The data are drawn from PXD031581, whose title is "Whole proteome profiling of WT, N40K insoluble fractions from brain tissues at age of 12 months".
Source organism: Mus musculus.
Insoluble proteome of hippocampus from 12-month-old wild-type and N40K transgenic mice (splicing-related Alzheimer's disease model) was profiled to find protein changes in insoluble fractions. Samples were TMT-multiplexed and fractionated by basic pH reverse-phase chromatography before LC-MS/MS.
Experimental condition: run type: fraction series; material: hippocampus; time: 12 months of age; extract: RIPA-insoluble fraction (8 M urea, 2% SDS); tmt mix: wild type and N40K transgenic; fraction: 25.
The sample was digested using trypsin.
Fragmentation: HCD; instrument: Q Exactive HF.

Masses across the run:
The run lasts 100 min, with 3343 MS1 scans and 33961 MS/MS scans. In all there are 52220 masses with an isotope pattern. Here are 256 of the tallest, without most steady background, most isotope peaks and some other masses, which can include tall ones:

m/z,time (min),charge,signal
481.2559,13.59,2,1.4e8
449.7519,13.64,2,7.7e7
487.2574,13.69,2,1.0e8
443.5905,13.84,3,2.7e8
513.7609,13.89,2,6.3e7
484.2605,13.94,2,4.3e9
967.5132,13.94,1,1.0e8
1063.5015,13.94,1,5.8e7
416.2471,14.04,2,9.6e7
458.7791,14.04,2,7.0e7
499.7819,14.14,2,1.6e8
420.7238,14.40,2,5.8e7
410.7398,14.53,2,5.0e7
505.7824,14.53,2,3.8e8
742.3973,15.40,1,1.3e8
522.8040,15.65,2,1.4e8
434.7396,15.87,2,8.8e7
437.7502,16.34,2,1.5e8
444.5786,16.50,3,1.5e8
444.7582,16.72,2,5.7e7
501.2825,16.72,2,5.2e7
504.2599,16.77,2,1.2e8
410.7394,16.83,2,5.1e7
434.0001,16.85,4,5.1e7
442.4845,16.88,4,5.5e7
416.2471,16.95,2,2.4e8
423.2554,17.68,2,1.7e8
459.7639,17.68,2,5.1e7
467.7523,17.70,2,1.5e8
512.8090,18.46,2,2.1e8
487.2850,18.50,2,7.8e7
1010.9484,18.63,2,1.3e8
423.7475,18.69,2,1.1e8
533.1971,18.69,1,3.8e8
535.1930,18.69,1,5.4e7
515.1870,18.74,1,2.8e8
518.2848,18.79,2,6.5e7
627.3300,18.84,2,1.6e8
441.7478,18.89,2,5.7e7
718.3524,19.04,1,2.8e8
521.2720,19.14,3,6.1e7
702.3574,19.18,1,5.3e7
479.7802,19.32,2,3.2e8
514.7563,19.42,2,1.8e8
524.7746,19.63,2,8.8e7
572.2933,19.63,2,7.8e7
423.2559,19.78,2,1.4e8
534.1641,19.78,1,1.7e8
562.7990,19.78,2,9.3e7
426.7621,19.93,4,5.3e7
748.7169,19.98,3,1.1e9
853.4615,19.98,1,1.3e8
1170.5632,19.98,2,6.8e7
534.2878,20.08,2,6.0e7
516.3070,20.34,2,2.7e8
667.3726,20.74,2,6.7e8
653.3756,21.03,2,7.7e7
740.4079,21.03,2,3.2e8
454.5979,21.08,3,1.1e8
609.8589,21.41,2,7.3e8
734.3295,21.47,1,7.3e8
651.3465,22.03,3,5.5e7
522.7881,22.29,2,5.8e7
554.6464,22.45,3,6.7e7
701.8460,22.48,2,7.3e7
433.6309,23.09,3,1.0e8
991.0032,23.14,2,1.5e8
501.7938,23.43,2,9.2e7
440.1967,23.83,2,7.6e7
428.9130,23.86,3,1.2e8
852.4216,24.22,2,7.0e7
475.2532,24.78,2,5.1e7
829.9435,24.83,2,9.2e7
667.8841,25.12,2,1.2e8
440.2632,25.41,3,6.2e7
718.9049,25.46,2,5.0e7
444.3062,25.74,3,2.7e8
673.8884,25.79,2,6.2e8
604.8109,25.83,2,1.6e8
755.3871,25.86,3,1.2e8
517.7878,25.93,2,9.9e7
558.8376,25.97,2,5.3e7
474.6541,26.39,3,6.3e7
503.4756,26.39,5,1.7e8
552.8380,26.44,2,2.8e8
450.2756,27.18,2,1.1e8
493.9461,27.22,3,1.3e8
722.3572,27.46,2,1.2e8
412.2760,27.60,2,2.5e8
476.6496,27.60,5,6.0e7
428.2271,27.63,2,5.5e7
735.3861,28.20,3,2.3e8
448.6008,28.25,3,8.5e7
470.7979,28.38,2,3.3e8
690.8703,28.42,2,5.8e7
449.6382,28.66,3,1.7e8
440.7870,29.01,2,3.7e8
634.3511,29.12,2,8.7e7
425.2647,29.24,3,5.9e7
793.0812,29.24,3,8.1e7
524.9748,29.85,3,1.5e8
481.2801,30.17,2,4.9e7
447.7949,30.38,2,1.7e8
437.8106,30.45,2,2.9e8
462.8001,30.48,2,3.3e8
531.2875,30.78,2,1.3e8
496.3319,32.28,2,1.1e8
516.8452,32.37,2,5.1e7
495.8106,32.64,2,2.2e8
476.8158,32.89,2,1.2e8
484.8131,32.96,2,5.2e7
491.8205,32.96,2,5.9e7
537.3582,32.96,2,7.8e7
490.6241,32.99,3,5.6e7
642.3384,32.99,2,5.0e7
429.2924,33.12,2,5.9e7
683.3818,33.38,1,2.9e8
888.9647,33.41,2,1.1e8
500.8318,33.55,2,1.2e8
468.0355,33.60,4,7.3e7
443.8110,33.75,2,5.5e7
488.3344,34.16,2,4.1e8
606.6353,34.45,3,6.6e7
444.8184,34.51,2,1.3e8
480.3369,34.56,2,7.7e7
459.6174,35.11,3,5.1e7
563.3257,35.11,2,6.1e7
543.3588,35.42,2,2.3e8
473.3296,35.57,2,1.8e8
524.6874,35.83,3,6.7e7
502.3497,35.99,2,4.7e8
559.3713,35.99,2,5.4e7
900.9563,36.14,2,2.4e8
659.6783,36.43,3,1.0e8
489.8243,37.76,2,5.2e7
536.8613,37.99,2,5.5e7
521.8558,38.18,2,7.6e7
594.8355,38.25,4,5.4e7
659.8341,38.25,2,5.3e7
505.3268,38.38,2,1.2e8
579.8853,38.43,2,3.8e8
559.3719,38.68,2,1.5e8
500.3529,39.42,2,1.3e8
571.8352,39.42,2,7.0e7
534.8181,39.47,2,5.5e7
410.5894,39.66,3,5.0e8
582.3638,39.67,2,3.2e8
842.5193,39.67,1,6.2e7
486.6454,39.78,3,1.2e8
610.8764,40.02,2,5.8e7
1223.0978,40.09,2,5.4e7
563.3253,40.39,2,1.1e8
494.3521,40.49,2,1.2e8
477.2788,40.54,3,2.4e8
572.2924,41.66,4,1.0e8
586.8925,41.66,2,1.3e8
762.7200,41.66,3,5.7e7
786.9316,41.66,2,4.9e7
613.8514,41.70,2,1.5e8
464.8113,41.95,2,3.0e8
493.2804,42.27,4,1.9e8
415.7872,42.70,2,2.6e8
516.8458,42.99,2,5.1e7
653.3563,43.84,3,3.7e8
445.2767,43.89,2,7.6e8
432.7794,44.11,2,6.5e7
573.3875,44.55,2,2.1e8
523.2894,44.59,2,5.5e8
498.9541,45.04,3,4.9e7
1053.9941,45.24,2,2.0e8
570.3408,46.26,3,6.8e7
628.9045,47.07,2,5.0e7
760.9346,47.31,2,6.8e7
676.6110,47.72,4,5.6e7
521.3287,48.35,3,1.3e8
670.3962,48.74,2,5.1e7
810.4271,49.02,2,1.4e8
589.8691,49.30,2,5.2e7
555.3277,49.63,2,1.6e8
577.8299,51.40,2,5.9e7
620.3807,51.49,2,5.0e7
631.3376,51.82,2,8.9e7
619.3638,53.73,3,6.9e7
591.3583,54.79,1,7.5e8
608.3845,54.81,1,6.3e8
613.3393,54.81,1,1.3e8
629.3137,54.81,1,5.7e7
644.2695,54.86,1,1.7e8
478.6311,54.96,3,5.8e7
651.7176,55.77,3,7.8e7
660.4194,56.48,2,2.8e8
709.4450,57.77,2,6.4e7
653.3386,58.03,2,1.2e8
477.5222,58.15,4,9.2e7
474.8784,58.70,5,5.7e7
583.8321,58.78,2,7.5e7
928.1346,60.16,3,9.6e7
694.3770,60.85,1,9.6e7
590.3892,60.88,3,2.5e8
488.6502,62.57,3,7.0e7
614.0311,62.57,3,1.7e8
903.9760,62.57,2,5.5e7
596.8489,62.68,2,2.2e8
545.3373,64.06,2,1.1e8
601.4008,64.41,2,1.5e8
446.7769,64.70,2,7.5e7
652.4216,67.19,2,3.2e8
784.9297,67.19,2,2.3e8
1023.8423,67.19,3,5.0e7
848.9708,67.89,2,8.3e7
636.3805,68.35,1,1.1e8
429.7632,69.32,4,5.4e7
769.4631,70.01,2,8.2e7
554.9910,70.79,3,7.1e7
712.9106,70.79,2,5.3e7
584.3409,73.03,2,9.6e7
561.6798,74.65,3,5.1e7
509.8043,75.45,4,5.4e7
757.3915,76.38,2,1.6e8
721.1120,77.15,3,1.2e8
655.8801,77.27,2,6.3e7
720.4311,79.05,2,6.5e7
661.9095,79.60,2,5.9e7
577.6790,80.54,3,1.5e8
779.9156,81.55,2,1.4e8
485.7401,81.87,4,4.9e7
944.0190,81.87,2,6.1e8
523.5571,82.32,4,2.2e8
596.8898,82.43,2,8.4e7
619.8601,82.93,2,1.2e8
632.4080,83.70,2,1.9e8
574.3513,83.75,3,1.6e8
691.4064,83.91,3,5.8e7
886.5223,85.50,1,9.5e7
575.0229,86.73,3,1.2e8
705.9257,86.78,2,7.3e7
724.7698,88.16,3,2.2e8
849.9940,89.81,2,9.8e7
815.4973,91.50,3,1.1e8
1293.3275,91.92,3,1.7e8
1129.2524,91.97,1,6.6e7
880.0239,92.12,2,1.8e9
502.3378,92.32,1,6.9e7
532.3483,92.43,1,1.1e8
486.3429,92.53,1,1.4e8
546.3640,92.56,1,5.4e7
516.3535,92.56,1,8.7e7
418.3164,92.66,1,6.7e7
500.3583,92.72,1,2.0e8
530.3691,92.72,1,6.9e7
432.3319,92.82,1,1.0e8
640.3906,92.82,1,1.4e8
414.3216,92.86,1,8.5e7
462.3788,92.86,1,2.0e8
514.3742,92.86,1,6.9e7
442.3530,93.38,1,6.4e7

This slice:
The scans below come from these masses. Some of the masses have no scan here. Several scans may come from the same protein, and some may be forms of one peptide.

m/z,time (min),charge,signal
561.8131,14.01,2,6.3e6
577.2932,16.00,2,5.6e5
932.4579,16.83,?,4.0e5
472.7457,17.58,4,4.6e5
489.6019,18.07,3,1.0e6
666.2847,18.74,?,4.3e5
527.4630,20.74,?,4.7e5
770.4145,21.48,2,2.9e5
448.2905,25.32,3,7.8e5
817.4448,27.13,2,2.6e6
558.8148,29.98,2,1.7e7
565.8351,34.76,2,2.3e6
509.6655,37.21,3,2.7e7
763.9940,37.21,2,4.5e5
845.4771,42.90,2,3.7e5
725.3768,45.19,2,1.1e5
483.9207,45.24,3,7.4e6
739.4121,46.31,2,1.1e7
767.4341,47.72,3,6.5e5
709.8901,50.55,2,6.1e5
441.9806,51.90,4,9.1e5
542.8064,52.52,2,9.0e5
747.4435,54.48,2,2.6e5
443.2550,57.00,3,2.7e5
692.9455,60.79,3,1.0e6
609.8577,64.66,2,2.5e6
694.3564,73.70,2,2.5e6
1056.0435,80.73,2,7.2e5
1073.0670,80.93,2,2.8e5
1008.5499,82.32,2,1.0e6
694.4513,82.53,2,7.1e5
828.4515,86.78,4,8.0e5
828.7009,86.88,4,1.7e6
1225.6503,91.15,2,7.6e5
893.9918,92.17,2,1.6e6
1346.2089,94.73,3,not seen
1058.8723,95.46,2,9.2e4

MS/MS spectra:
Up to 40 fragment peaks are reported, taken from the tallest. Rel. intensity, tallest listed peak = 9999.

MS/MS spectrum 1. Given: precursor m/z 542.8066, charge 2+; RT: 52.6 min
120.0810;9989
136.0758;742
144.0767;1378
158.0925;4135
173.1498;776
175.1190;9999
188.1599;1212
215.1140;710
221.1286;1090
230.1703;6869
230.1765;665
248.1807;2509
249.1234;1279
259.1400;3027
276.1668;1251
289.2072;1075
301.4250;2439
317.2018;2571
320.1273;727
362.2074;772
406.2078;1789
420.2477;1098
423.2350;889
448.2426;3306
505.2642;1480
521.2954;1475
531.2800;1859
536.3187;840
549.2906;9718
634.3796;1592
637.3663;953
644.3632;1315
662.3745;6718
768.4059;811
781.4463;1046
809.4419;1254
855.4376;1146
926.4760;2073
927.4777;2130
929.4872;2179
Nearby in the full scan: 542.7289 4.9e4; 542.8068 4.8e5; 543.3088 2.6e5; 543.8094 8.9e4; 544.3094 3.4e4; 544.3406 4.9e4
What each peak is:
175.12 → y1
276.17 → y2
423.24 → y3
536.32 → y4
637.37 → y5
768.41 → y6
317.20 → b1
448.24 → b2
549.29 → b3
662.37 → b4
809.44 → b5
158.09 → y1-NH3
259.14 → y2-NH3
406.21 → y3-NH3
531.28 → b3-H2O
644.36 → b4-H2O
289.21 → a1
420.25 → a2
521.30 → a3
634.38 → a4
781.45 → a5
221.13 → int FT-CO
249.12 → int FT
362.21 → int TLF
120.08 → imm(F)
230.17 → whole tag
Proposed peptide: [+229.1629]-SMTLFTR
Match probability: 0.99
Could also be: none
Protein: Thymocyte nuclear protein 1 (Thyn1, Q91YJ3)

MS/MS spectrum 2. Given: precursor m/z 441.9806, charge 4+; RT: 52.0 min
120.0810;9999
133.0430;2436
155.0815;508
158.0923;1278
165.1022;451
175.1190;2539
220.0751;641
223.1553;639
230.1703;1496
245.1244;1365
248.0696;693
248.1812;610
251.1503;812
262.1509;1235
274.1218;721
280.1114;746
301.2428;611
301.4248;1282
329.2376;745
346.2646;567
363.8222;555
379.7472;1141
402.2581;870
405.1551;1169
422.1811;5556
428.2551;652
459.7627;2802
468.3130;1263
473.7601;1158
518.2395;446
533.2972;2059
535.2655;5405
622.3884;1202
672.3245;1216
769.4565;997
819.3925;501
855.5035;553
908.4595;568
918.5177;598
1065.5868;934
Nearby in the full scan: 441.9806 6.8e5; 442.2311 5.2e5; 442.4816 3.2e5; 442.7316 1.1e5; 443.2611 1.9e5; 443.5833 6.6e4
What each peak is:
175.12 → y1
262.15 → y2
422.18 → y3
535.27 → y4
672.32 → y5
819.39 → y6
329.24 → b1
473.76 → b6++
158.09 → y1-NH3
245.12 → y2-NH3
405.16 → y3-NH3
518.24 → y4-NH3
468.31 → b2-NH3
622.39 → b4-NH3
769.46 → b5-NH3
301.24 → a1
155.08 → int PG
220.08 → int C[+57.0215]S-CO
223.16 → int HL-CO
248.07 → int C[+57.0215]S
251.15 → int HL
274.12 → int LC[+57.0215]
120.08 → imm(F)
133.04 → imm(C(cam))
230.17 → whole tag
Proposed peptide: [+229.1629]-VRPGFC[+57.0215]FHLC[+57.0215]SR
Match probability: 0.99
Could also be: none
Protein: ATP-dependent RNA helicase A (Dhx9, O70133)

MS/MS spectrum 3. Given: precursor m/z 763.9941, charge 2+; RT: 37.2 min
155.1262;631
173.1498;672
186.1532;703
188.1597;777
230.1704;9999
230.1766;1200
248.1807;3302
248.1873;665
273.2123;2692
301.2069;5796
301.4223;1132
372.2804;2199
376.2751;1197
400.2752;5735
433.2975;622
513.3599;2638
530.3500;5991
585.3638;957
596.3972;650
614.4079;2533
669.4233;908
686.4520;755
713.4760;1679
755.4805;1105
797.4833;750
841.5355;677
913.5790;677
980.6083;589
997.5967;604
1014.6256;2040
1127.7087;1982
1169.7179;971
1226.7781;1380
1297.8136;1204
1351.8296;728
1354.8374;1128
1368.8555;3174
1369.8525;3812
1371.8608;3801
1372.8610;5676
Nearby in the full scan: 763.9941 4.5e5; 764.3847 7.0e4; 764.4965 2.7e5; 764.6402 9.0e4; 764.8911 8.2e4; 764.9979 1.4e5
What each peak is:
376.28 → y1
433.30 → y2
530.35 → y3
686.45 → y4
913.58 → y6
1014.63 → y7
1127.71 → y8
1226.78 → y9
301.21 → b1
400.28 → b2
513.36 → b3
614.41 → b4
713.48 → b5
841.54 → b6
669.42 → y4-NH3
797.48 → y5-NH3
997.60 → y7-NH3
596.40 → b4-H2O
980.61 → b7-NH3
273.21 → a1
372.28 → a2
755.48 → precursor-NH3++
230.17 → whole tag
Proposed peptide: [+229.1629]-AVITVQRPGK[+229.1629]
Match probability: 0.99
Could also be: none
Protein: Laminin subunit beta-1 (Lamb1, P02469)

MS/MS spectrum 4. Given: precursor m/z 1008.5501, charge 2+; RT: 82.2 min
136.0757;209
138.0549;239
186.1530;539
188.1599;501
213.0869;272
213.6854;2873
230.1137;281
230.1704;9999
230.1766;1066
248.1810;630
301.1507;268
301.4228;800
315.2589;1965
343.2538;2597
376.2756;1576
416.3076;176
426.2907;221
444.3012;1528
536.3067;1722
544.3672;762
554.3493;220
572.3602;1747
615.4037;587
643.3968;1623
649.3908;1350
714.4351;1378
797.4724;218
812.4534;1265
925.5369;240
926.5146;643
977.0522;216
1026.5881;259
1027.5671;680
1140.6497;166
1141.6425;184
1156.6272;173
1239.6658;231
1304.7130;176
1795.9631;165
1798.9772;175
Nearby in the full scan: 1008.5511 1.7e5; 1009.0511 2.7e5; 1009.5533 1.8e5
What each peak is:
376.28 → y1
536.31 → y2
649.39 → y3
812.45 → y4
925.54 → y5
1026.59 → y6
343.25 → b1
444.30 → b2
572.36 → b3
643.40 → b4
714.44 → b5
426.29 → b2-H2O
554.35 → b3-H2O
797.47 → b6-CH4SO
926.51 → b7-CH4SO
1027.57 → b8-CH4SO
1140.65 → b9-CH4SO
315.26 → a1
416.31 → a2
544.37 → a3
615.40 → a4
230.11 → int TQ
301.15 → int TQA
136.08 → imm(Y)
230.17 → whole tag
Proposed peptide: [+229.1629]-ITQAAM[+15.9949]ETIYLC[+57.0215]K[+229.1629]
Match probability: 0.99
Could also be: none
Protein: Protein RUFY3 (Rufy3, Q9D394)

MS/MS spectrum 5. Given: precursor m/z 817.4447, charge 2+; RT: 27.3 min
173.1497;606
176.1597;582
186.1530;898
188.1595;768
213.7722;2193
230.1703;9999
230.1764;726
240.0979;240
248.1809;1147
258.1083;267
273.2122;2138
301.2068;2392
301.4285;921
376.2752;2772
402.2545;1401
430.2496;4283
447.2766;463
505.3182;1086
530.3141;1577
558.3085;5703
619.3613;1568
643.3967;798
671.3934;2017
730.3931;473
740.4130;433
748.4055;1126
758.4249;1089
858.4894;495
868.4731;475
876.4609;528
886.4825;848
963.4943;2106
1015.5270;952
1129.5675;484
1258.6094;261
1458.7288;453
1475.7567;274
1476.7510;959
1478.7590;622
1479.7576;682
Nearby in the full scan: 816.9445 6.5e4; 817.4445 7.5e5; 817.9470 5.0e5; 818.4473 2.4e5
What each peak is:
376.28 → y1
505.32 → y2
619.36 → y3
748.41 → y4
876.46 → y5
963.49 → y6
301.21 → b1
430.25 → b2
558.31 → b3
671.39 → b4
758.42 → b5
886.48 → b6
1015.53 → b7
1129.57 → b8
1258.61 → b9
730.39 → y4-H2O
740.41 → b5-H2O
868.47 → b6-H2O
273.21 → a1
402.25 → a2
530.31 → a3
643.40 → a4
858.49 → a6
240.10 → int EQ-H2O
258.11 → int EQ
230.17 → whole tag
Proposed peptide: [+229.1629]-AEQLSQENEK[+229.1629]
Match probability: 0.99
Could also be: none
Protein: Cytospin-B (Specc1, Q5SXY1)

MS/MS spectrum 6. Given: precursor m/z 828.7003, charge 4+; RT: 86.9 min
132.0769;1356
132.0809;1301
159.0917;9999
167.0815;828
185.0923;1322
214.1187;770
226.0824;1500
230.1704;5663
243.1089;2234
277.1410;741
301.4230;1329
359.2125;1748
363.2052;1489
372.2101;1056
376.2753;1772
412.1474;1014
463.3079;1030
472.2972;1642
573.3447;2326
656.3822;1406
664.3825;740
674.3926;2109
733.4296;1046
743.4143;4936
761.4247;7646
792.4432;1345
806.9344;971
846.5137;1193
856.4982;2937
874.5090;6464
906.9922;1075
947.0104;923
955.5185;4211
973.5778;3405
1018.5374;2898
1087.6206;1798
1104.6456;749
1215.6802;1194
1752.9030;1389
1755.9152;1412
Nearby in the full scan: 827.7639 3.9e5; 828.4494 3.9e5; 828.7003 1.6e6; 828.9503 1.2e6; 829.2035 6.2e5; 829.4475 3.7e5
What each peak is:
376.28 → y1
463.31 → y2
664.38 → y4
792.44 → y6
1018.54 → y8
806.93 → y13++
906.99 → y15++
955.52 → y16++
359.21 → b1
472.30 → b2
573.34 → b3
674.39 → b4
761.42 → b5
874.51 → b6
973.58 → b7
1087.62 → b8
1215.68 → b9
947.01 → y16-NH3++
656.38 → b4-H2O
743.41 → b5-H2O
856.50 → b6-H2O
733.43 → a5
846.51 → a6
167.08 → int PS-H2O
185.09 → int PS
214.12 → int VN
243.11 → int NQ
159.09 → imm(W)
230.17 → whole tag
Proposed peptide: [+229.1629]-ELTTSLVNQWPSLSTLHRPEGASNSK[+229.1629] picked at isotope +1
Match probability: 0.99
Could also be: none
Protein: RUN domain-containing protein 3A (Rundc3a, O08576)

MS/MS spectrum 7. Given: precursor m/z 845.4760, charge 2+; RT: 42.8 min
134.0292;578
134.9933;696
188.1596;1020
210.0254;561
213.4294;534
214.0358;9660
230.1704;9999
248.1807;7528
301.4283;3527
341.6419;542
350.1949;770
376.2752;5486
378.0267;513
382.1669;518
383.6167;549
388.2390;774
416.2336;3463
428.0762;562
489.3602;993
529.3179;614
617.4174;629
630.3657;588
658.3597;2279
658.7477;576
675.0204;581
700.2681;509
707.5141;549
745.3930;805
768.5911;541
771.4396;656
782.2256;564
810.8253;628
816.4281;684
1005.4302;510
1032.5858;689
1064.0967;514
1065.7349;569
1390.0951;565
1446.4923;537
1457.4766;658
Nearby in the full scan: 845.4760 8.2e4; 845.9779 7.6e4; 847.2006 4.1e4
What each peak is:
376.28 → y1
489.36 → y2
617.42 → y3
1032.59 → y7
416.23 → b2
529.32 → b3
658.36 → b4
745.39 → b5
816.43 → b6
388.24 → a2
630.37 → a4
230.17 → whole tag
Proposed peptide: [+229.1629]-GELESAQEQIK[+229.1629]
Match probability: 0.99
Could also be: none
Protein: Centrosomal protein of 135 kDa (Cep135, Q6P5D4)

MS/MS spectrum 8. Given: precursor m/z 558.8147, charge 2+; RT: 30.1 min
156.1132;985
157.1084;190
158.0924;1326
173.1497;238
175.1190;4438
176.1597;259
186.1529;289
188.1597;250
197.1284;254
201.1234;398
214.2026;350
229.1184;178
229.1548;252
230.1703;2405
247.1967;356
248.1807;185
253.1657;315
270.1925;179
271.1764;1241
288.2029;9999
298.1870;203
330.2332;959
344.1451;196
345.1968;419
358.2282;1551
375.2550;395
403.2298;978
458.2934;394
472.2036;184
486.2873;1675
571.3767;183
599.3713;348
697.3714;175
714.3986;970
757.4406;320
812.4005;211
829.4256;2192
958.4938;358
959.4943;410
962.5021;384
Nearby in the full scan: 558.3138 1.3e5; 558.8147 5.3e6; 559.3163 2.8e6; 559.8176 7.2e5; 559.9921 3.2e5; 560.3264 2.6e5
What each peak is:
175.12 → y1
288.20 → y2
403.23 → y3
358.23 → b1
486.29 → b2
599.37 → b3
714.40 → b4
829.43 → b5
157.11 → y1-H2O
158.09 → y1-NH3
270.19 → y2-H2O
271.18 → y2-NH3
697.37 → b4-NH3
812.40 → b5-NH3
330.23 → a1
458.29 → a2
571.38 → a3
201.12 → int LD-CO
229.12 → int LD
344.15 → int LDD
472.20 → int QLDD
230.17 → whole tag
Proposed peptide: [+229.1629]-QQLDDLR
Match probability: 0.90
Could also be: [+229.1629]-QQLDDIR - 0.10
The I/L forms fit the peaks equally well.
Protein: Protein RUFY3 (Rufy3, Q9D394) (or a close relative)

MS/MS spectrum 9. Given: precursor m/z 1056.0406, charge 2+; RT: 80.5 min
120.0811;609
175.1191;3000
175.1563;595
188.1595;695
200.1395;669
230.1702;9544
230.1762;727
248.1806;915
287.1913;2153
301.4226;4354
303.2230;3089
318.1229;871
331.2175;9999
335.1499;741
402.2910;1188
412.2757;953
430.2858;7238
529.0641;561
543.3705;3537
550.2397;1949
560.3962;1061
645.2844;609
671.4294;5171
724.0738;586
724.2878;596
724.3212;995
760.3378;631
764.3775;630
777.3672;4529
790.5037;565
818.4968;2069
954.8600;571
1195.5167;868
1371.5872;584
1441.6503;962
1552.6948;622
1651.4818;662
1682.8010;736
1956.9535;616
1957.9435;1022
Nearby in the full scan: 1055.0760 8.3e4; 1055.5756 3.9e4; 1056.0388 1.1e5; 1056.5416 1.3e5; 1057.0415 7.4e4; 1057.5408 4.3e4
What each peak is:
175.12 → y1
335.15 → y2
550.24 → y4
777.37 → y6
331.22 → b1
430.29 → b2
543.37 → b3
671.43 → b4
818.50 → b5
318.12 → y2-NH3
760.34 → y6-NH3
412.28 → b2-H2O
303.22 → a1
402.29 → a2
790.50 → a5
120.08 → imm(F)
230.17 → whole tag
Proposed peptide: [+229.1629]-TVLQFVSQSDNIQSC[+57.0215]R
Match probability: 0.99
Could also be: none
Protein: RIKEN cDNA D430041D05 gene (D430041D05Rik, A0A2R8VKG2)

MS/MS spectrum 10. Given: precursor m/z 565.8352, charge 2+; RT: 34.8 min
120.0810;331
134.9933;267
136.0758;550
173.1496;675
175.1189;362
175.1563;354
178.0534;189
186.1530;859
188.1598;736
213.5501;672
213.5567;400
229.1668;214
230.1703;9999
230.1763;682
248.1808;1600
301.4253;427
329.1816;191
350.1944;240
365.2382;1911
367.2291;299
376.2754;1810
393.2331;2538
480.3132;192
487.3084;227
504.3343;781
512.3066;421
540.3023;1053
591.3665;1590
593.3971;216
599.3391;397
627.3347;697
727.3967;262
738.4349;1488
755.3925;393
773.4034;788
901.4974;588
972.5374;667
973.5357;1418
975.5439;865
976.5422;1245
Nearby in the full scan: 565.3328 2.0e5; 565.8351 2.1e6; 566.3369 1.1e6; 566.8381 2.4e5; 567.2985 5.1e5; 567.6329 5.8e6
What each peak is: none
Proposed peptide: unassigned

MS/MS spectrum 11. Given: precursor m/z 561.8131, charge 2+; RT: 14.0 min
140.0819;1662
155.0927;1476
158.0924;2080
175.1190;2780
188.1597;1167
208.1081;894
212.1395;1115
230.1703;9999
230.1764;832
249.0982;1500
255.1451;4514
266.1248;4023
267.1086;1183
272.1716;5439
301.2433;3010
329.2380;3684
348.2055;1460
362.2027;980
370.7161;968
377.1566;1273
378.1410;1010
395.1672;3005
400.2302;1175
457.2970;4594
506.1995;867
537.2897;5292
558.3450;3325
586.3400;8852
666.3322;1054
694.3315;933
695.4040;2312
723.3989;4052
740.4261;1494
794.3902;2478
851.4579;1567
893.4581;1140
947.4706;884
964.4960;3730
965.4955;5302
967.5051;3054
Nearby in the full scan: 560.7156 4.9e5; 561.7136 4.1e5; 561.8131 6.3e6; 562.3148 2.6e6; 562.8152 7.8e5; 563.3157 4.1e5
What each peak is:
175.12 → y1
272.17 → y2
400.23 → y3
537.29 → y4
666.33 → y5
794.39 → y6
329.24 → b1
457.30 → b2
586.34 → b3
723.40 → b4
362.20 → b4++
851.46 → b5
158.09 → y1-NH3
255.15 → y2-NH3
301.24 → a1
558.35 → a3
695.40 → a4
249.10 → int EH-H2O
266.12 → int HQ
267.11 → int EH
377.16 → int QEH-H2O
395.17 → int QEH
230.17 → whole tag
Proposed peptide: [+229.1629]-VQEHQPR
Match probability: 0.99
Could also be: none
Protein: Serine incorporator 3 (Serinc3, Q9QZI9)

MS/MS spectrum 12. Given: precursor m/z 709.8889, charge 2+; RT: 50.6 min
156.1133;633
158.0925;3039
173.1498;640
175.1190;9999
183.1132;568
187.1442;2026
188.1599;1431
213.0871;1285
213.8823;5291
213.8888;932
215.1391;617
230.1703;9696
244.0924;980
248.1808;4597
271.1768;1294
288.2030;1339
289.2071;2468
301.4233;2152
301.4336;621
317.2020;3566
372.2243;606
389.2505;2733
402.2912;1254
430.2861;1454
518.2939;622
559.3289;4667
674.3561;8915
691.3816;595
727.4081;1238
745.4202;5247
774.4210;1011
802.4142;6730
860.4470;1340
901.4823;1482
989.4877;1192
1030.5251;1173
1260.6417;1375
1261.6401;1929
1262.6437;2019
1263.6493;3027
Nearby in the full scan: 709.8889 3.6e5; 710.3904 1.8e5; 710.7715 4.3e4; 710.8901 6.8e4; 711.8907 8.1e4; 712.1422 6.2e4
What each peak is:
175.12 → y1
288.20 → y2
389.25 → y3
518.29 → y4
745.42 → y6
860.45 → y7
989.49 → y8
317.20 → b1
430.29 → b2
559.33 → b3
674.36 → b4
802.41 → b5
901.48 → b6
1030.53 → b7
158.09 → y1-NH3
271.18 → y2-NH3
372.22 → y3-NH3
727.41 → y6-H2O
289.21 → a1
402.29 → a2
774.42 → a5
187.14 → int TL-CO
215.14 → int TL
244.09 → int DQ
230.17 → whole tag
Proposed peptide: [+229.1629]-SLEDQVETLR
Match probability: 0.99
Could also be: none
Protein: Glucosidase 2 subunit beta (Prkcsh, O08795)

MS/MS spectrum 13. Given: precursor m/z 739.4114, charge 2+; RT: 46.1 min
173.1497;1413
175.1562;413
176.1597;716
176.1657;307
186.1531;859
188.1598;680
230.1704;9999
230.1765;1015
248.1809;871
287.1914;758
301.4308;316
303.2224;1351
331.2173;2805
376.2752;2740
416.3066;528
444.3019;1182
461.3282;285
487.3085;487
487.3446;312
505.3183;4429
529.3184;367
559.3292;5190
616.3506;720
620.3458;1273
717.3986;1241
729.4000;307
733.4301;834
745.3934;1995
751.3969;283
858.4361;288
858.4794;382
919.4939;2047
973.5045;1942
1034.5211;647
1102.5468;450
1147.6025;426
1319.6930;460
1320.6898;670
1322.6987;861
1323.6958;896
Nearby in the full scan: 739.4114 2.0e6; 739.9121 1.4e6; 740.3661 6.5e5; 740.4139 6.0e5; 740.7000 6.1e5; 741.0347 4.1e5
What each peak is:
376.28 → y1
505.32 → y2
620.35 → y3
733.43 → y4
919.49 → y6
1034.52 → y7
1147.60 → y8
331.22 → b1
444.30 → b2
559.33 → b3
616.35 → b4
745.39 → b5
858.48 → b6
973.50 → b7
1102.55 → b8
487.31 → y2-H2O
303.22 → a1
416.31 → a2
717.40 → a5
230.17 → whole tag
Proposed peptide: [+229.1629]-TLDGELDEK[+229.1629]
Match probability: 0.99
Could also be: none
Protein: Laminin subunit beta-1 (Lamb1, P02469)
Probable co-eluting peptide: [+229.1629]-ALDAEEEAC[+57.0215]LHSC[+57.0215]AGK[+229.1629] (3+), giving b3 529.32, b5 729.40, y5 751.40, b6 858.44

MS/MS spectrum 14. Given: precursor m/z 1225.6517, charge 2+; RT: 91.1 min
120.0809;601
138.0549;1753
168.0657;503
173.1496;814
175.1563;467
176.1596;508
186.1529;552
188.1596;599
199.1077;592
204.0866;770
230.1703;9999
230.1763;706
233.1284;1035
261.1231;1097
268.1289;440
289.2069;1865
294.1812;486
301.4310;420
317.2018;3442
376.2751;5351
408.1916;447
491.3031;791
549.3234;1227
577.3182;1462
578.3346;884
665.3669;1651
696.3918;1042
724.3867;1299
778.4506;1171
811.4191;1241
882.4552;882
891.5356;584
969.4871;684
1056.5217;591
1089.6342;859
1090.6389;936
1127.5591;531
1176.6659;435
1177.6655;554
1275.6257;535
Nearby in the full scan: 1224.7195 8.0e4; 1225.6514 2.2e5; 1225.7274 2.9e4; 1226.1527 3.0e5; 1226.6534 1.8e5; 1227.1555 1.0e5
What each peak is:
376.28 → y1
491.30 → y2
578.33 → y3
665.37 → y4
778.45 → y5
891.54 → y6
1089.63 → y8
1176.67 → y9
317.20 → b1
577.32 → b3
724.39 → b4
811.42 → b5
882.46 → b6
969.49 → b7
1056.52 → b8
1127.56 → b9
289.21 → a1
549.32 → a3
696.39 → a4
199.11 → int PT
233.13 → int PY-CO
261.12 → int PY
408.19 → int PYF
120.08 → imm(F)
230.17 → whole tag
1090.64 → y8 isotope
1177.67 → y9 isotope
Proposed peptide: [+229.1629]-SPYFSASSAFSPTILSSDK[+229.1629]
Match probability: 0.99
Could also be: none
Protein: Kinesin-like protein KIF21A (Kif21a, Q9QXL2)

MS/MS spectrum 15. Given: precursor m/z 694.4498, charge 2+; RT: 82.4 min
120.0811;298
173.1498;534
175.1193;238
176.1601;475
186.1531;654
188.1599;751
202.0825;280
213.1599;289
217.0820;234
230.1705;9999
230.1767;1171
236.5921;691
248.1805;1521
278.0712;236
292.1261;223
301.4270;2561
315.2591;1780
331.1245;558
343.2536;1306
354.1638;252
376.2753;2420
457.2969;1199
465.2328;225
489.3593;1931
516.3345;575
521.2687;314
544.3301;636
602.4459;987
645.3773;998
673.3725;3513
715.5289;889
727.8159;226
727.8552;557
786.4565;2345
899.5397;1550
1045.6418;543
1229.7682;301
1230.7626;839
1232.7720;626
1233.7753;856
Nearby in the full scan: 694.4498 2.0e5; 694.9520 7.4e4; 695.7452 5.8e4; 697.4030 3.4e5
What each peak is:
376.28 → y1
489.36 → y2
602.45 → y3
715.53 → y4
1045.64 → y7
343.25 → b1
457.30 → b2
544.33 → b3
673.37 → b4
786.46 → b5
899.54 → b6
315.26 → a1
516.33 → a3
645.38 → a4
202.08 → int NS
217.08 → int SE
331.12 → int NSE
230.17 → whole tag
Proposed peptide: [+229.1629]-LNSELLLK[+229.1629]
Match probability: 0.99
Could also be: none
Protein: Centrosomal protein of 135 kDa (Cep135, Q6P5D4)

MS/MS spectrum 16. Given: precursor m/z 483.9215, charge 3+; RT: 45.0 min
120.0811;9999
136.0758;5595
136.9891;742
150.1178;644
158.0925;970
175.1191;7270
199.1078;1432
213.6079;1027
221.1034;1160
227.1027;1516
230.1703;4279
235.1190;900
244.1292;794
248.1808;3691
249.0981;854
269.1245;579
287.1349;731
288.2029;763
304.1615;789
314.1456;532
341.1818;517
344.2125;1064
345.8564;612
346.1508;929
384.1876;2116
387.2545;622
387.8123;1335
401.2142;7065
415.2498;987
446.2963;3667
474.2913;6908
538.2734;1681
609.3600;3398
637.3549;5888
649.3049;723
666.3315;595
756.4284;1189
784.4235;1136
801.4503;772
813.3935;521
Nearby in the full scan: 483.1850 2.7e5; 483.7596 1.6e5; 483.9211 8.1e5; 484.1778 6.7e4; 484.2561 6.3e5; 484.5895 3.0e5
What each peak is:
175.12 → y1
304.16 → y2
401.21 → y3
538.27 → y4
666.33 → y5
813.39 → y6
474.29 → b2
637.35 → b3
784.42 → b4
158.09 → y1-NH3
287.13 → y2-NH3
384.19 → y3-NH3
649.30 → y5-NH3
446.30 → a2
609.36 → a3
756.43 → a4
199.11 → int PE-CO
227.10 → int PE
235.12 → int HP
120.08 → imm(F)
136.08 → imm(Y)
230.17 → whole tag
Proposed peptide: [+229.1629]-PFYFQHPER
Match probability: 0.99
Could also be: none
Protein: Laminin subunit beta-1 (Lamb1, P02469)

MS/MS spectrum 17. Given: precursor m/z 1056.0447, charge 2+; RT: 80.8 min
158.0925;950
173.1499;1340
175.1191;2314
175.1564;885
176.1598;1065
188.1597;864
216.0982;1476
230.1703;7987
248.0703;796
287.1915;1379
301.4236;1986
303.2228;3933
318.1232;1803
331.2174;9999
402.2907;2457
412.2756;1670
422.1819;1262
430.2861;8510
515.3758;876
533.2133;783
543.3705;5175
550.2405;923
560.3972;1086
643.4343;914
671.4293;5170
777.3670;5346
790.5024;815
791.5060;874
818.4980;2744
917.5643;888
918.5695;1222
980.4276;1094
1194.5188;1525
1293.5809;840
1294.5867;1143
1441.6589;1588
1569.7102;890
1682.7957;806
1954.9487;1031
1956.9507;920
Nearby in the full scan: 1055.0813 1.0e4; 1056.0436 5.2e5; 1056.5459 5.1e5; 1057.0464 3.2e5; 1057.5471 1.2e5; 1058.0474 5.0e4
Same precursor as scan 9 and at about the same time. Shared peaks include that scan's b1, b2, b3, b4, b5, y1, y4 and y6.
What each peak is:
175.12 → y1
422.18 → y3
550.24 → y4
777.37 → y6
1194.52 → y10
1293.58 → y11
331.22 → b1
430.29 → b2
543.37 → b3
671.43 → b4
818.50 → b5
917.56 → b6
158.09 → y1-NH3
318.12 → y2-NH3
533.21 → y4-NH3
412.28 → b2-H2O
303.22 → a1
402.29 → a2
515.38 → a3
643.43 → a4
790.50 → a5
216.10 → int SQ
248.07 → int SC[+57.0215]
230.17 → whole tag
1294.59 → y11 isotope
Proposed peptide: [+229.1629]-TVLQFVSQSDNIQSC[+57.0215]R
Match probability: 0.99
Could also be: none
Protein: RIKEN cDNA D430041D05 gene (D430041D05Rik, A0A2R8VKG2)

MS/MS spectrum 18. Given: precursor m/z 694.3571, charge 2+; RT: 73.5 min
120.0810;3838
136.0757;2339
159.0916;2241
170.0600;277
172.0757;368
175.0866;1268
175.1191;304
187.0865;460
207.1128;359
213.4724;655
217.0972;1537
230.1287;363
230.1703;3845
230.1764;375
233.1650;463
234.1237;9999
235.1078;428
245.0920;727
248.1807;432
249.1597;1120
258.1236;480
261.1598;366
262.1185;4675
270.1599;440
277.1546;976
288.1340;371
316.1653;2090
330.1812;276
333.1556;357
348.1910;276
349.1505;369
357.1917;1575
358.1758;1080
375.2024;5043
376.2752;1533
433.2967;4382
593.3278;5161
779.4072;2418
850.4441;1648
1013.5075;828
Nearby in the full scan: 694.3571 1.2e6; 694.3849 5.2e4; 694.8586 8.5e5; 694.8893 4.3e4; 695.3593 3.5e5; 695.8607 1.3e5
What each peak is:
376.28 → y1
433.30 → y2
593.33 → y3
779.41 → y4
850.44 → y5
1013.51 → y6
262.12 → b2
375.20 → b3
245.09 → b2-NH3
357.19 → b3-H2O
358.18 → b3-NH3
234.12 → a2
207.11 → int YA-CO
230.13 → int AW-CO
233.17 → int FL-CO
235.11 → int YA
249.16 → int LY-CO
258.12 → int AW
261.16 → int FL
277.15 → int LY
348.19 → int LYA
120.08 → imm(F)
136.08 → imm(Y)
159.09 → imm(W)
230.17 → whole tag
Proposed peptide: NFLYAWC[+57.0215]GK[+229.1629]
Match probability: 0.99
Could also be: none
Protein: ATP-dependent RNA helicase A (Dhx9, O70133)

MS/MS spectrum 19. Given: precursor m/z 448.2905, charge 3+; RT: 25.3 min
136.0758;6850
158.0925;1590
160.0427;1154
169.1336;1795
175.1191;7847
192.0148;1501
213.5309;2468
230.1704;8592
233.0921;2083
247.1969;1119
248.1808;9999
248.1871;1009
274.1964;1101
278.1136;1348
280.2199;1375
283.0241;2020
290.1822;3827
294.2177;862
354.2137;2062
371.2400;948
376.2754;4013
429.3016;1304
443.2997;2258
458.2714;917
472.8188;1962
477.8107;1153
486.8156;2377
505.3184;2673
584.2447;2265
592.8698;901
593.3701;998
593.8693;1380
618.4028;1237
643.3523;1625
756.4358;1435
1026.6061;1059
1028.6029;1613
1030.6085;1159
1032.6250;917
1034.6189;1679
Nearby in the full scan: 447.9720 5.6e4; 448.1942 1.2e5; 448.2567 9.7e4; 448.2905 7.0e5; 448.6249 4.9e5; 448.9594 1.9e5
What each peak is:
175.12 → y1
371.24 → y3
458.27 → y4
643.35 → y6
756.44 → y7
294.22 → b1++
443.30 → b4++
486.82 → b5++
158.09 → y1-NH3
354.21 → y3-NH3
477.81 → b5-H2O++
230.17 → whole tag
Proposed peptide: [+229.1629]-K[+229.1629]IGQSPVR
Match probability: 0.99
Could also be: none
Protein: Lambda-crystallin homolog (Cryl1, Q99KP3)

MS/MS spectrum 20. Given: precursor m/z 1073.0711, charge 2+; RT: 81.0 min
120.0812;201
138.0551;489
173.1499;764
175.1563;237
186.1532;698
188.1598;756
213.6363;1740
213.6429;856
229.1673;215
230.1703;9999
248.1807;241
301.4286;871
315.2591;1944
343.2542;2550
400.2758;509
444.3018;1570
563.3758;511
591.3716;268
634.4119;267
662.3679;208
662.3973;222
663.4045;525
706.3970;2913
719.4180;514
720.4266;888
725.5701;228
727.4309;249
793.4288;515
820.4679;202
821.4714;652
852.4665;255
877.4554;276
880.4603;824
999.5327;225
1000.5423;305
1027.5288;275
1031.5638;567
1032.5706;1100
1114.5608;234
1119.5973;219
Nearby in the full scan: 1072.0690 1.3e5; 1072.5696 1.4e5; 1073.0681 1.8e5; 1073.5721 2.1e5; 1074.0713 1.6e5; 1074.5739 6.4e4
What each peak is: none
Proposed peptide: none found

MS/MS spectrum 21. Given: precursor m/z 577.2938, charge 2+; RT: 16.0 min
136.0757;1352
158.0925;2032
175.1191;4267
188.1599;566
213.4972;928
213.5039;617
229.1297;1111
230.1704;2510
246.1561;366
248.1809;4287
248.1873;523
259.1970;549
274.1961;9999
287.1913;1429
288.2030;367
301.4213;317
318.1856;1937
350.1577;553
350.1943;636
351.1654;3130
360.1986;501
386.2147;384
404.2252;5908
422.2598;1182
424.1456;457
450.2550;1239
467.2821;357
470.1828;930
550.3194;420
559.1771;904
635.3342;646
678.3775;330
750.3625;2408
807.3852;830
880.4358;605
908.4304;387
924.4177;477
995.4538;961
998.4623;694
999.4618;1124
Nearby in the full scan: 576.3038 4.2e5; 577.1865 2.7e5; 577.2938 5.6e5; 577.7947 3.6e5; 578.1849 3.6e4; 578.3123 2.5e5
What each peak is:
175.12 → y1
246.16 → y2
404.23 → y4
287.19 → b1
450.26 → b2
635.33 → b4
750.36 → b5
807.39 → b6
908.43 → b7
158.09 → y1-NH3
229.13 → y2-NH3
386.21 → y4-H2O
259.20 → a1
422.26 → a2
550.32 → a3
880.44 → a7
136.08 → imm(Y)
230.17 → whole tag
Proposed peptide: [+229.1629]-GYQGN[+0.9840]GTAR
Match probability: 0.99
Could also be: none
Protein: Apoptosis-inducing factor 3 (Aifm3, Q3TY86)

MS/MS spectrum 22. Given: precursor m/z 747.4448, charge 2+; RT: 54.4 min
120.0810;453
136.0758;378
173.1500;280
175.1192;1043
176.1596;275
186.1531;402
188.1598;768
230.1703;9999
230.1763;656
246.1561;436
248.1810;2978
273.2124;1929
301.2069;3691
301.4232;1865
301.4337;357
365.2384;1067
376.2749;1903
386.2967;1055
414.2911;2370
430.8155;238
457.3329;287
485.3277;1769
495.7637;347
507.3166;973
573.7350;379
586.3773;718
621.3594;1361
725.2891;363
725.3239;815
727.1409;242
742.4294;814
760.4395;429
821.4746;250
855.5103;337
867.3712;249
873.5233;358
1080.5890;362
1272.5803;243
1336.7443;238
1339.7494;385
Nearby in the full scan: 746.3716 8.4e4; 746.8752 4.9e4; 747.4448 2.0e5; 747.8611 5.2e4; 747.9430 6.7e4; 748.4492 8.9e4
What each peak is:
376.27 → y1
507.32 → y2
621.36 → y3
821.47 → y5
1080.59 → y8
301.21 → b1
414.29 → b2
485.33 → b3
586.38 → b4
760.44 → b6
873.52 → b7
742.43 → b6-H2O
855.51 → b7-H2O
273.21 → a1
386.30 → a2
457.33 → a3
230.17 → whole tag
Proposed peptide: [+229.1629]-ALATSSINMK[+229.1629]
Match probability: 0.99
Could also be: none
Protein: EH domain-binding protein 1 (Ehbp1, Q69ZW3)

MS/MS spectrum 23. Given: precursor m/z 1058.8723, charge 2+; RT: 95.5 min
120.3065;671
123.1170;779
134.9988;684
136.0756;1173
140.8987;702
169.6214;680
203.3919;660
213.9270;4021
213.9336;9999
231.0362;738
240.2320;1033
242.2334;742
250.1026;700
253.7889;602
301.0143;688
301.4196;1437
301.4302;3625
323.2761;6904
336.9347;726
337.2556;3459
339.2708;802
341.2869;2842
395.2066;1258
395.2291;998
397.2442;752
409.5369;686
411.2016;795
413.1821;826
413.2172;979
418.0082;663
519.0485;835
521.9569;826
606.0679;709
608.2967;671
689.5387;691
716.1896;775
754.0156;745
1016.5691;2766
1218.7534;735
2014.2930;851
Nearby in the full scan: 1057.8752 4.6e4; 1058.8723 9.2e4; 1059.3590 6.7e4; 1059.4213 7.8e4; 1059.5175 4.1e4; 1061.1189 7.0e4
What each peak is: none
Proposed peptide: no confident match

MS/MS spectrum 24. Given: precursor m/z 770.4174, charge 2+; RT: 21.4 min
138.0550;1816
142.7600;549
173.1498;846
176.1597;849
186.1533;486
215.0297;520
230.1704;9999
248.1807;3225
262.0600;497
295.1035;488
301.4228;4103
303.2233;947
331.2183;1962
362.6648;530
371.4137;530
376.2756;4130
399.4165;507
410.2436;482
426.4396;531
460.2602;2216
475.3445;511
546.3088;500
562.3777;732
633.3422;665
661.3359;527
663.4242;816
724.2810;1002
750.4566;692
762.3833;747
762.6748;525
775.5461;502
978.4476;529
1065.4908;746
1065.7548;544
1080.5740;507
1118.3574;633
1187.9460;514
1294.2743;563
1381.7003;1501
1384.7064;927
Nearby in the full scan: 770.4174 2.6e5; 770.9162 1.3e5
What each peak is:
376.28 → y1
475.34 → y2
562.38 → y3
663.42 → y4
750.46 → y5
1080.57 → y8
331.22 → b1
460.26 → b2
661.34 → b4
1065.49 → b8
303.22 → a1
546.31 → a3
633.34 → a4
230.17 → whole tag
Proposed peptide: [+229.1629]-TENSESTSVK[+229.1629]
Match probability: 0.99
Could also be: none
Protein: Thymocyte nuclear protein 1 (Thyn1, Q91YJ3)

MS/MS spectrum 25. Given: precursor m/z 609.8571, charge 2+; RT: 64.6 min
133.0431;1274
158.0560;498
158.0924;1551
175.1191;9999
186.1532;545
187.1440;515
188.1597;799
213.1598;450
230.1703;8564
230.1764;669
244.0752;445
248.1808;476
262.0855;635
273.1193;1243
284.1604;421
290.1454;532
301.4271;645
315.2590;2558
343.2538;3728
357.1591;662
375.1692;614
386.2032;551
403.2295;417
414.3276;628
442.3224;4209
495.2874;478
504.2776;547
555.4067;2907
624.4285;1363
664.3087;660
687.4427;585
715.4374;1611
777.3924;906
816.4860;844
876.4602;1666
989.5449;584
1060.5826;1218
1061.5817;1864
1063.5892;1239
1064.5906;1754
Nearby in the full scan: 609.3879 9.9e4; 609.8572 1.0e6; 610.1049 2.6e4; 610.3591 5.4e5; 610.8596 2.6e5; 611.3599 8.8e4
What each peak is:
175.12 → y1
290.15 → y2
403.23 → y3
504.28 → y4
664.31 → y5
777.39 → y6
876.46 → y7
343.25 → b1
442.32 → b2
555.41 → b3
715.44 → b4
816.49 → b5
158.09 → y1-NH3
273.12 → y2-NH3
386.20 → y3-NH3
315.26 → a1
414.33 → a2
687.44 → a4
213.16 → int VL
244.08 → int C[+57.0215]T-H2O
262.09 → int C[+57.0215]T
357.16 → int LC[+57.0215]T-H2O
375.17 → int LC[+57.0215]T
133.04 → imm(C(cam))
230.17 → whole tag
Proposed peptide: [+229.1629]-IVLC[+57.0215]TLDR
Match probability: 0.99
Could also be: none
Protein: Apoptosis-inducing factor 3 (Aifm3, Q3TY86)

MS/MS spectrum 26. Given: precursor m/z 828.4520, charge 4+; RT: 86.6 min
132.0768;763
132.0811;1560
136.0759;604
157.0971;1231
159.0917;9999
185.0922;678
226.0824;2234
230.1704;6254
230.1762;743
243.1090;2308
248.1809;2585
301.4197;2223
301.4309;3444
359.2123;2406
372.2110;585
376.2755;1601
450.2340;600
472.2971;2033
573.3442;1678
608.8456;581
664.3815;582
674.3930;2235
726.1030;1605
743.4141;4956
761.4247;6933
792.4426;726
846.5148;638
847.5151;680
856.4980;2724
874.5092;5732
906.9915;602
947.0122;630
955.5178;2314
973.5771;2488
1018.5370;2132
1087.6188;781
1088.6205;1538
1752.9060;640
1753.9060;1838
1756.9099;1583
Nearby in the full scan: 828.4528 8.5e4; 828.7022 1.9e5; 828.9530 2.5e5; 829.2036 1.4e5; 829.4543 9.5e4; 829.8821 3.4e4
What each peak is:
376.28 → y1
664.38 → y4
792.44 → y6
1018.54 → y8
906.99 → y15++
955.52 → y16++
359.21 → b1
472.30 → b2
573.34 → b3
674.39 → b4
761.42 → b5
874.51 → b6
973.58 → b7
1087.62 → b8
947.01 → y16-NH3++
743.41 → b5-H2O
856.50 → b6-H2O
846.51 → a6
157.10 → int PS-CO
185.09 → int PS
243.11 → int NQ
159.09 → imm(W)
230.17 → whole tag
847.52 → a6 isotope
Proposed peptide: [+229.1629]-ELTTSLVNQWPSLSTLHRPEGASNSK[+229.1629]
Match probability: 0.99
Could also be: none
Protein: RUN domain-containing protein 3A (Rundc3a, O08576)

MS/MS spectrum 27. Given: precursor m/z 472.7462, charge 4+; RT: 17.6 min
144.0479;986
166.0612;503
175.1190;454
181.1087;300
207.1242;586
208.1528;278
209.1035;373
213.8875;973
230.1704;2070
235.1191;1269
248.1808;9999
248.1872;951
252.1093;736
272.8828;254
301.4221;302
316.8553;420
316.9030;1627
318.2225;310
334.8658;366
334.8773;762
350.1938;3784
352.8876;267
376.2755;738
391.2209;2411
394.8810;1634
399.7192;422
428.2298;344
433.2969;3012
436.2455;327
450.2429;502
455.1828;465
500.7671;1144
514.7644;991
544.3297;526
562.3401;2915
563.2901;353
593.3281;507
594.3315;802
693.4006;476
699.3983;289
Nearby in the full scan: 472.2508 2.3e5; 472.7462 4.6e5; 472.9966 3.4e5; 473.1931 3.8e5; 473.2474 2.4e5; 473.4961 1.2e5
What each peak is:
376.28 → y1
433.30 → y2
562.34 → y3
699.40 → y4
544.33 → y3-H2O
230.17 → whole tag
Proposed peptide: [+229.1629]-M[+15.9949]REAETEPHEGK[+229.1629]
Match probability: 0.90
Could also be: none
Protein: Protein BUD31 homolog (Bud31, Q6PGH1)

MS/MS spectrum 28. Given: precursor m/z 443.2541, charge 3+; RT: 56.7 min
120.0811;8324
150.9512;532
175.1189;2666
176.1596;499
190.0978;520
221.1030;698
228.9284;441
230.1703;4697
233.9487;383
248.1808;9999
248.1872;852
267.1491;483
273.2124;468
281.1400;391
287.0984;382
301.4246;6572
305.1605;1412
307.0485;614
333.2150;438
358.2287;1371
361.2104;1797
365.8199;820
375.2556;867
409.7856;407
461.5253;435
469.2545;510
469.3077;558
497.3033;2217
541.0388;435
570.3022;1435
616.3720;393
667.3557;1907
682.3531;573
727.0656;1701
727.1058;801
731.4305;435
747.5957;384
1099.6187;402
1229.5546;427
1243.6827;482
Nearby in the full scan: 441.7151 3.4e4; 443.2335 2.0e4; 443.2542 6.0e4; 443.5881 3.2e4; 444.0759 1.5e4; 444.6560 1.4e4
What each peak is:
175.12 → y1
469.25 → y3
570.30 → y4
667.36 → y5
358.23 → b1
305.16 → y2-NH3
497.30 → b2-NH3
120.08 → imm(F)
230.17 → whole tag
Proposed peptide: [+229.1629]-QRFPTFFR
Match probability: 0.99
Could also be: none
Protein: Gamma-aminobutyric acid type B receptor subunit 1 (Gabbr1, Q9WV18)

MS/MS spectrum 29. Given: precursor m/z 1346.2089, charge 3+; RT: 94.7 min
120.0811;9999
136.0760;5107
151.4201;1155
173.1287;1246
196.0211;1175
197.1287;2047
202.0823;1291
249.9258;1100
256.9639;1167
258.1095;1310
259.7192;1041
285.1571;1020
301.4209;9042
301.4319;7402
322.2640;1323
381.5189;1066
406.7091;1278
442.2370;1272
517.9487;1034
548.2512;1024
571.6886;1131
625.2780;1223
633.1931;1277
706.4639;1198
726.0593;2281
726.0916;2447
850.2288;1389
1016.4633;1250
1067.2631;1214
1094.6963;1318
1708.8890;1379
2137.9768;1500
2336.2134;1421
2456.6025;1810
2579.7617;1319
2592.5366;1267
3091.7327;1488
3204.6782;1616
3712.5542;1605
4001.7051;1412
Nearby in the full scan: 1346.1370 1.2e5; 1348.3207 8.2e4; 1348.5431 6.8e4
What each peak is: none
Proposed peptide: unassigned

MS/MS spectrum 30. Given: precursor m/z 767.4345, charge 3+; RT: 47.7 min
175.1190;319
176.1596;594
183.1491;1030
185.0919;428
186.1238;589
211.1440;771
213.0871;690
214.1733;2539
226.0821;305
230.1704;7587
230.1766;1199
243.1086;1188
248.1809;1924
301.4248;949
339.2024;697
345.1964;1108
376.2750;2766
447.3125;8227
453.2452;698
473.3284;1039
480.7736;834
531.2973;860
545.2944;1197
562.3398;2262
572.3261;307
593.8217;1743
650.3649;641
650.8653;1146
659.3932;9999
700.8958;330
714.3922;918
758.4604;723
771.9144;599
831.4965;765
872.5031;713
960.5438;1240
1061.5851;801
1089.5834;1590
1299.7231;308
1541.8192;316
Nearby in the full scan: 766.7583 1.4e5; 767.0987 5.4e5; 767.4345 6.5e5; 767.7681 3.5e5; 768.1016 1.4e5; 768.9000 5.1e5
What each peak is:
376.28 → y1
447.31 → y2
562.34 → y3
659.39 → y4
758.46 → y5
872.50 → y6
345.20 → b1
831.50 → b3
960.54 → b4
480.77 → b4++
1089.58 → b5
545.29 → b5++
593.82 → b6++
1299.72 → b7
650.36 → b7++
714.39 → b8++
1541.82 → b9
1061.59 → a5
183.15 → int PL-CO
185.09 → int PD-CO
211.14 → int PL
213.09 → int PD
243.11 → int QN
339.20 → int PLQ
453.25 → int PLQN
230.17 → whole tag
650.87 → b7++ isotope
Proposed peptide: [+229.1629]-DK[+229.1629]EEEPLQNVPDAK[+229.1629] picked at isotope +1
Match probability: 0.99
Could also be: none
Protein: Phosphatidylinositol 4-phosphate 5-kinase type-1 beta (Pip5k1b, P70181)

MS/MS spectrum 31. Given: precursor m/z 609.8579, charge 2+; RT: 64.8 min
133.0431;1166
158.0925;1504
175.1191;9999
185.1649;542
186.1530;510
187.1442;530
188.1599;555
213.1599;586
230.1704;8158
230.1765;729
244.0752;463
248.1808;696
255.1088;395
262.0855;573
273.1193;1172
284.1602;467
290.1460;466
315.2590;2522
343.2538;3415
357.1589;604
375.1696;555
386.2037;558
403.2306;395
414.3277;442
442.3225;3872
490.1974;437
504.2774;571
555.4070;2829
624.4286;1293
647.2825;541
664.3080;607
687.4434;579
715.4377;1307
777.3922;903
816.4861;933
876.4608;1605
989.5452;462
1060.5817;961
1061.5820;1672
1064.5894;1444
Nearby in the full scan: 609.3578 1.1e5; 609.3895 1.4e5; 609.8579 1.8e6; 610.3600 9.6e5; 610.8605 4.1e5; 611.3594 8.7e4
The same precursor as scan 25 and at about the same time. The peaks in common include scan 25's b5, y1, y2, y3, y4, y5, y6 and y7.
What each peak is:
175.12 → y1
290.15 → y2
403.23 → y3
504.28 → y4
664.31 → y5
777.39 → y6
876.46 → y7
343.25 → b1
442.32 → b2
555.41 → b3
715.44 → b4
816.49 → b5
158.09 → y1-NH3
273.12 → y2-NH3
386.20 → y3-NH3
647.28 → y5-NH3
315.26 → a1
414.33 → a2
687.44 → a4
185.16 → int VL-CO
213.16 → int VL
244.08 → int C[+57.0215]T-H2O
262.09 → int C[+57.0215]T
357.16 → int LC[+57.0215]T-H2O
375.17 → int LC[+57.0215]T
490.20 → int C[+57.0215]TLD
133.04 → imm(C(cam))
230.17 → whole tag
Proposed peptide: [+229.1629]-IVLC[+57.0215]TLDR
Match probability: 0.99
Could also be: none
Protein: Apoptosis-inducing factor 3 (Aifm3, Q3TY86)

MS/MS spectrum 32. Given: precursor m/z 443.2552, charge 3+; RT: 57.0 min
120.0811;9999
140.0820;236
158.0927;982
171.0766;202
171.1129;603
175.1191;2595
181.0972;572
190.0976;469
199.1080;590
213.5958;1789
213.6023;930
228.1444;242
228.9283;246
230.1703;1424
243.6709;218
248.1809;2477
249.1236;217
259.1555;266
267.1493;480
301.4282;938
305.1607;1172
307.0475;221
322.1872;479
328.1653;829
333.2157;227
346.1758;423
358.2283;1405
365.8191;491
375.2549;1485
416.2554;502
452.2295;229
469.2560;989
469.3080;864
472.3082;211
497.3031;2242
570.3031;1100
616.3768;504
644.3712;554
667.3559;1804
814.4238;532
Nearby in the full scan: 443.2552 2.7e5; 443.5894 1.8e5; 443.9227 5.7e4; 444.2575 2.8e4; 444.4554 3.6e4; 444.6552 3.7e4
Same precursor as scan 28 and at about the same time. Shared peaks include scan 28's b1, y1, y3, y4 and y5.
What each peak is:
175.12 → y1
322.19 → y2
469.26 → y3
570.30 → y4
667.36 → y5
814.42 → y6
358.23 → b1
158.09 → y1-NH3
305.16 → y2-NH3
452.23 → y3-NH3
497.30 → b2-NH3
644.37 → b3-NH3
171.11 → int PT-CO
181.10 → int PT-H2O
199.11 → int PT
249.12 → int TF
328.17 → int FPT-H2O
346.18 → int FPT
120.08 → imm(F)
230.17 → whole tag
Proposed peptide: [+229.1629]-QRFPTFFR
Match probability: 0.99
Could also be: none
Protein: Gamma-aminobutyric acid type B receptor subunit 1 (Gabbr1, Q9WV18)

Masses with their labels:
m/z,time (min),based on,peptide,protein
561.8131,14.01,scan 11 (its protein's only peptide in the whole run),[+229.1629]-VQEHQPR,Serinc3 (rests on one peptide)
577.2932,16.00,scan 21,[+229.1629]-GYQGN[+0.9840]GTAR,Aifm3
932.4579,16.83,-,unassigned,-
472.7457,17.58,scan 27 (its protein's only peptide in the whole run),[+229.1629]-M[+15.9949]REAETEPHEGK[+229.1629],Bud31 (rests on one peptide)
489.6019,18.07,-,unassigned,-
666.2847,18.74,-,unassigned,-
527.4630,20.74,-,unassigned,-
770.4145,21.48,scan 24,[+229.1629]-TENSESTSVK[+229.1629],Thyn1
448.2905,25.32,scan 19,[+229.1629]-K[+229.1629]IGQSPVR,Cryl1
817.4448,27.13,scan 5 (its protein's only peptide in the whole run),[+229.1629]-AEQLSQENEK[+229.1629],Specc1 (rests on one peptide)
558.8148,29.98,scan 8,[+229.1629]-QQLDDLR,Rufy3 (or a close relative)
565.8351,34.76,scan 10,unassigned,-
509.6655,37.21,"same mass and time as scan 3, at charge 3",[+229.1629]-AVITVQRPGK[+229.1629],Lamb1
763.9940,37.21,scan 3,[+229.1629]-AVITVQRPGK[+229.1629],Lamb1
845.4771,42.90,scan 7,[+229.1629]-GELESAQEQIK[+229.1629],Cep135
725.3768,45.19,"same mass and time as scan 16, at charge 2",[+229.1629]-PFYFQHPER,Lamb1
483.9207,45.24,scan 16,[+229.1629]-PFYFQHPER,Lamb1
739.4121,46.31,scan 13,[+229.1629]-TLDGELDEK[+229.1629],Lamb1
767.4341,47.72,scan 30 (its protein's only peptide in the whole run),[+229.1629]-DK[+229.1629]EEEPLQNVPDAK[+229.1629] picked at isotope +1,Pip5k1b (rests on one peptide)
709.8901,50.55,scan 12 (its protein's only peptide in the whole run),[+229.1629]-SLEDQVETLR,Prkcsh (rests on one peptide)
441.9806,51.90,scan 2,[+229.1629]-VRPGFC[+57.0215]FHLC[+57.0215]SR,Dhx9
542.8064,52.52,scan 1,[+229.1629]-SMTLFTR,Thyn1
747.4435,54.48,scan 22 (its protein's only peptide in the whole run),[+229.1629]-ALATSSINMK[+229.1629],Ehbp1 (rests on one peptide)
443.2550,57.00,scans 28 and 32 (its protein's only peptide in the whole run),[+229.1629]-QRFPTFFR,Gabbr1 (rests on one peptide)
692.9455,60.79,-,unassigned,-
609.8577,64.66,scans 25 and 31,[+229.1629]-IVLC[+57.0215]TLDR,Aifm3
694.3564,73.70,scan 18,NFLYAWC[+57.0215]GK[+229.1629],Dhx9
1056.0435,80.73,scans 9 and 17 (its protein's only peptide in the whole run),[+229.1629]-TVLQFVSQSDNIQSC[+57.0215]R,RIKEN cDNA D430041D05 gene (A0A2R8VKG2) (rests on one peptide)
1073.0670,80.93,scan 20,unassigned,-
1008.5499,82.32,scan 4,[+229.1629]-ITQAAM[+15.9949]ETIYLC[+57.0215]K[+229.1629],Rufy3
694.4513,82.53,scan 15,[+229.1629]-LNSELLLK[+229.1629],Cep135
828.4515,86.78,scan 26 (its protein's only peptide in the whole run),[+229.1629]-ELTTSLVNQWPSLSTLHRPEGASNSK[+229.1629],Rundc3a (rests on one peptide)
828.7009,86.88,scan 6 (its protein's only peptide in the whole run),[+229.1629]-ELTTSLVNQWPSLSTLHRPEGASNSK[+229.1629] picked at isotope +1,Rundc3a (rests on one peptide)
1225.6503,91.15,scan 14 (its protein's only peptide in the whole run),[+229.1629]-SPYFSASSAFSPTILSSDK[+229.1629],Kif21a (rests on one peptide)
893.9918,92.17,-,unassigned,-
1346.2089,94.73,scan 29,unassigned,-
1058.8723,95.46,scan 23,unassigned,-

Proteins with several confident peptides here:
- Scans 1 and 24: 2 peptides of Thymocyte nuclear protein 1 (Thyn1, Q91YJ3). These scans cover residues 26-35 and 195-201 of its 226 residues.
- Scans 2 and 18: 2 peptides of ATP-dependent RNA helicase A (Dhx9, O70133). These scans cover residues 6-14 and 770-781 of its 1380 residues.
- Scans 3, 13 and 16: 3 peptides of Laminin subunit beta-1 (Lamb1, P02469). These scans cover residues 379-387, 627-636 and 1689-1697 of its 1786 residues.
- Scans 4 and 8: 2 peptides of Protein RUFY3 (Rufy3, Q9D394). These scans cover residues 18-30 and 396-402 of its 469 residues. 1 of the peptides could also come from a close relative.
- Scans 7 and 15: 2 peptides of Centrosomal protein of 135 kDa (Cep135, Q6P5D4). These scans cover residues 382-389 and 692-702 of its 1140 residues.
- Scans 21, 25 and 31: 2 peptides of Apoptosis-inducing factor 3 (Aifm3, Q3TY86). These scans cover residues 39-47 and 222-229 of its 605 residues.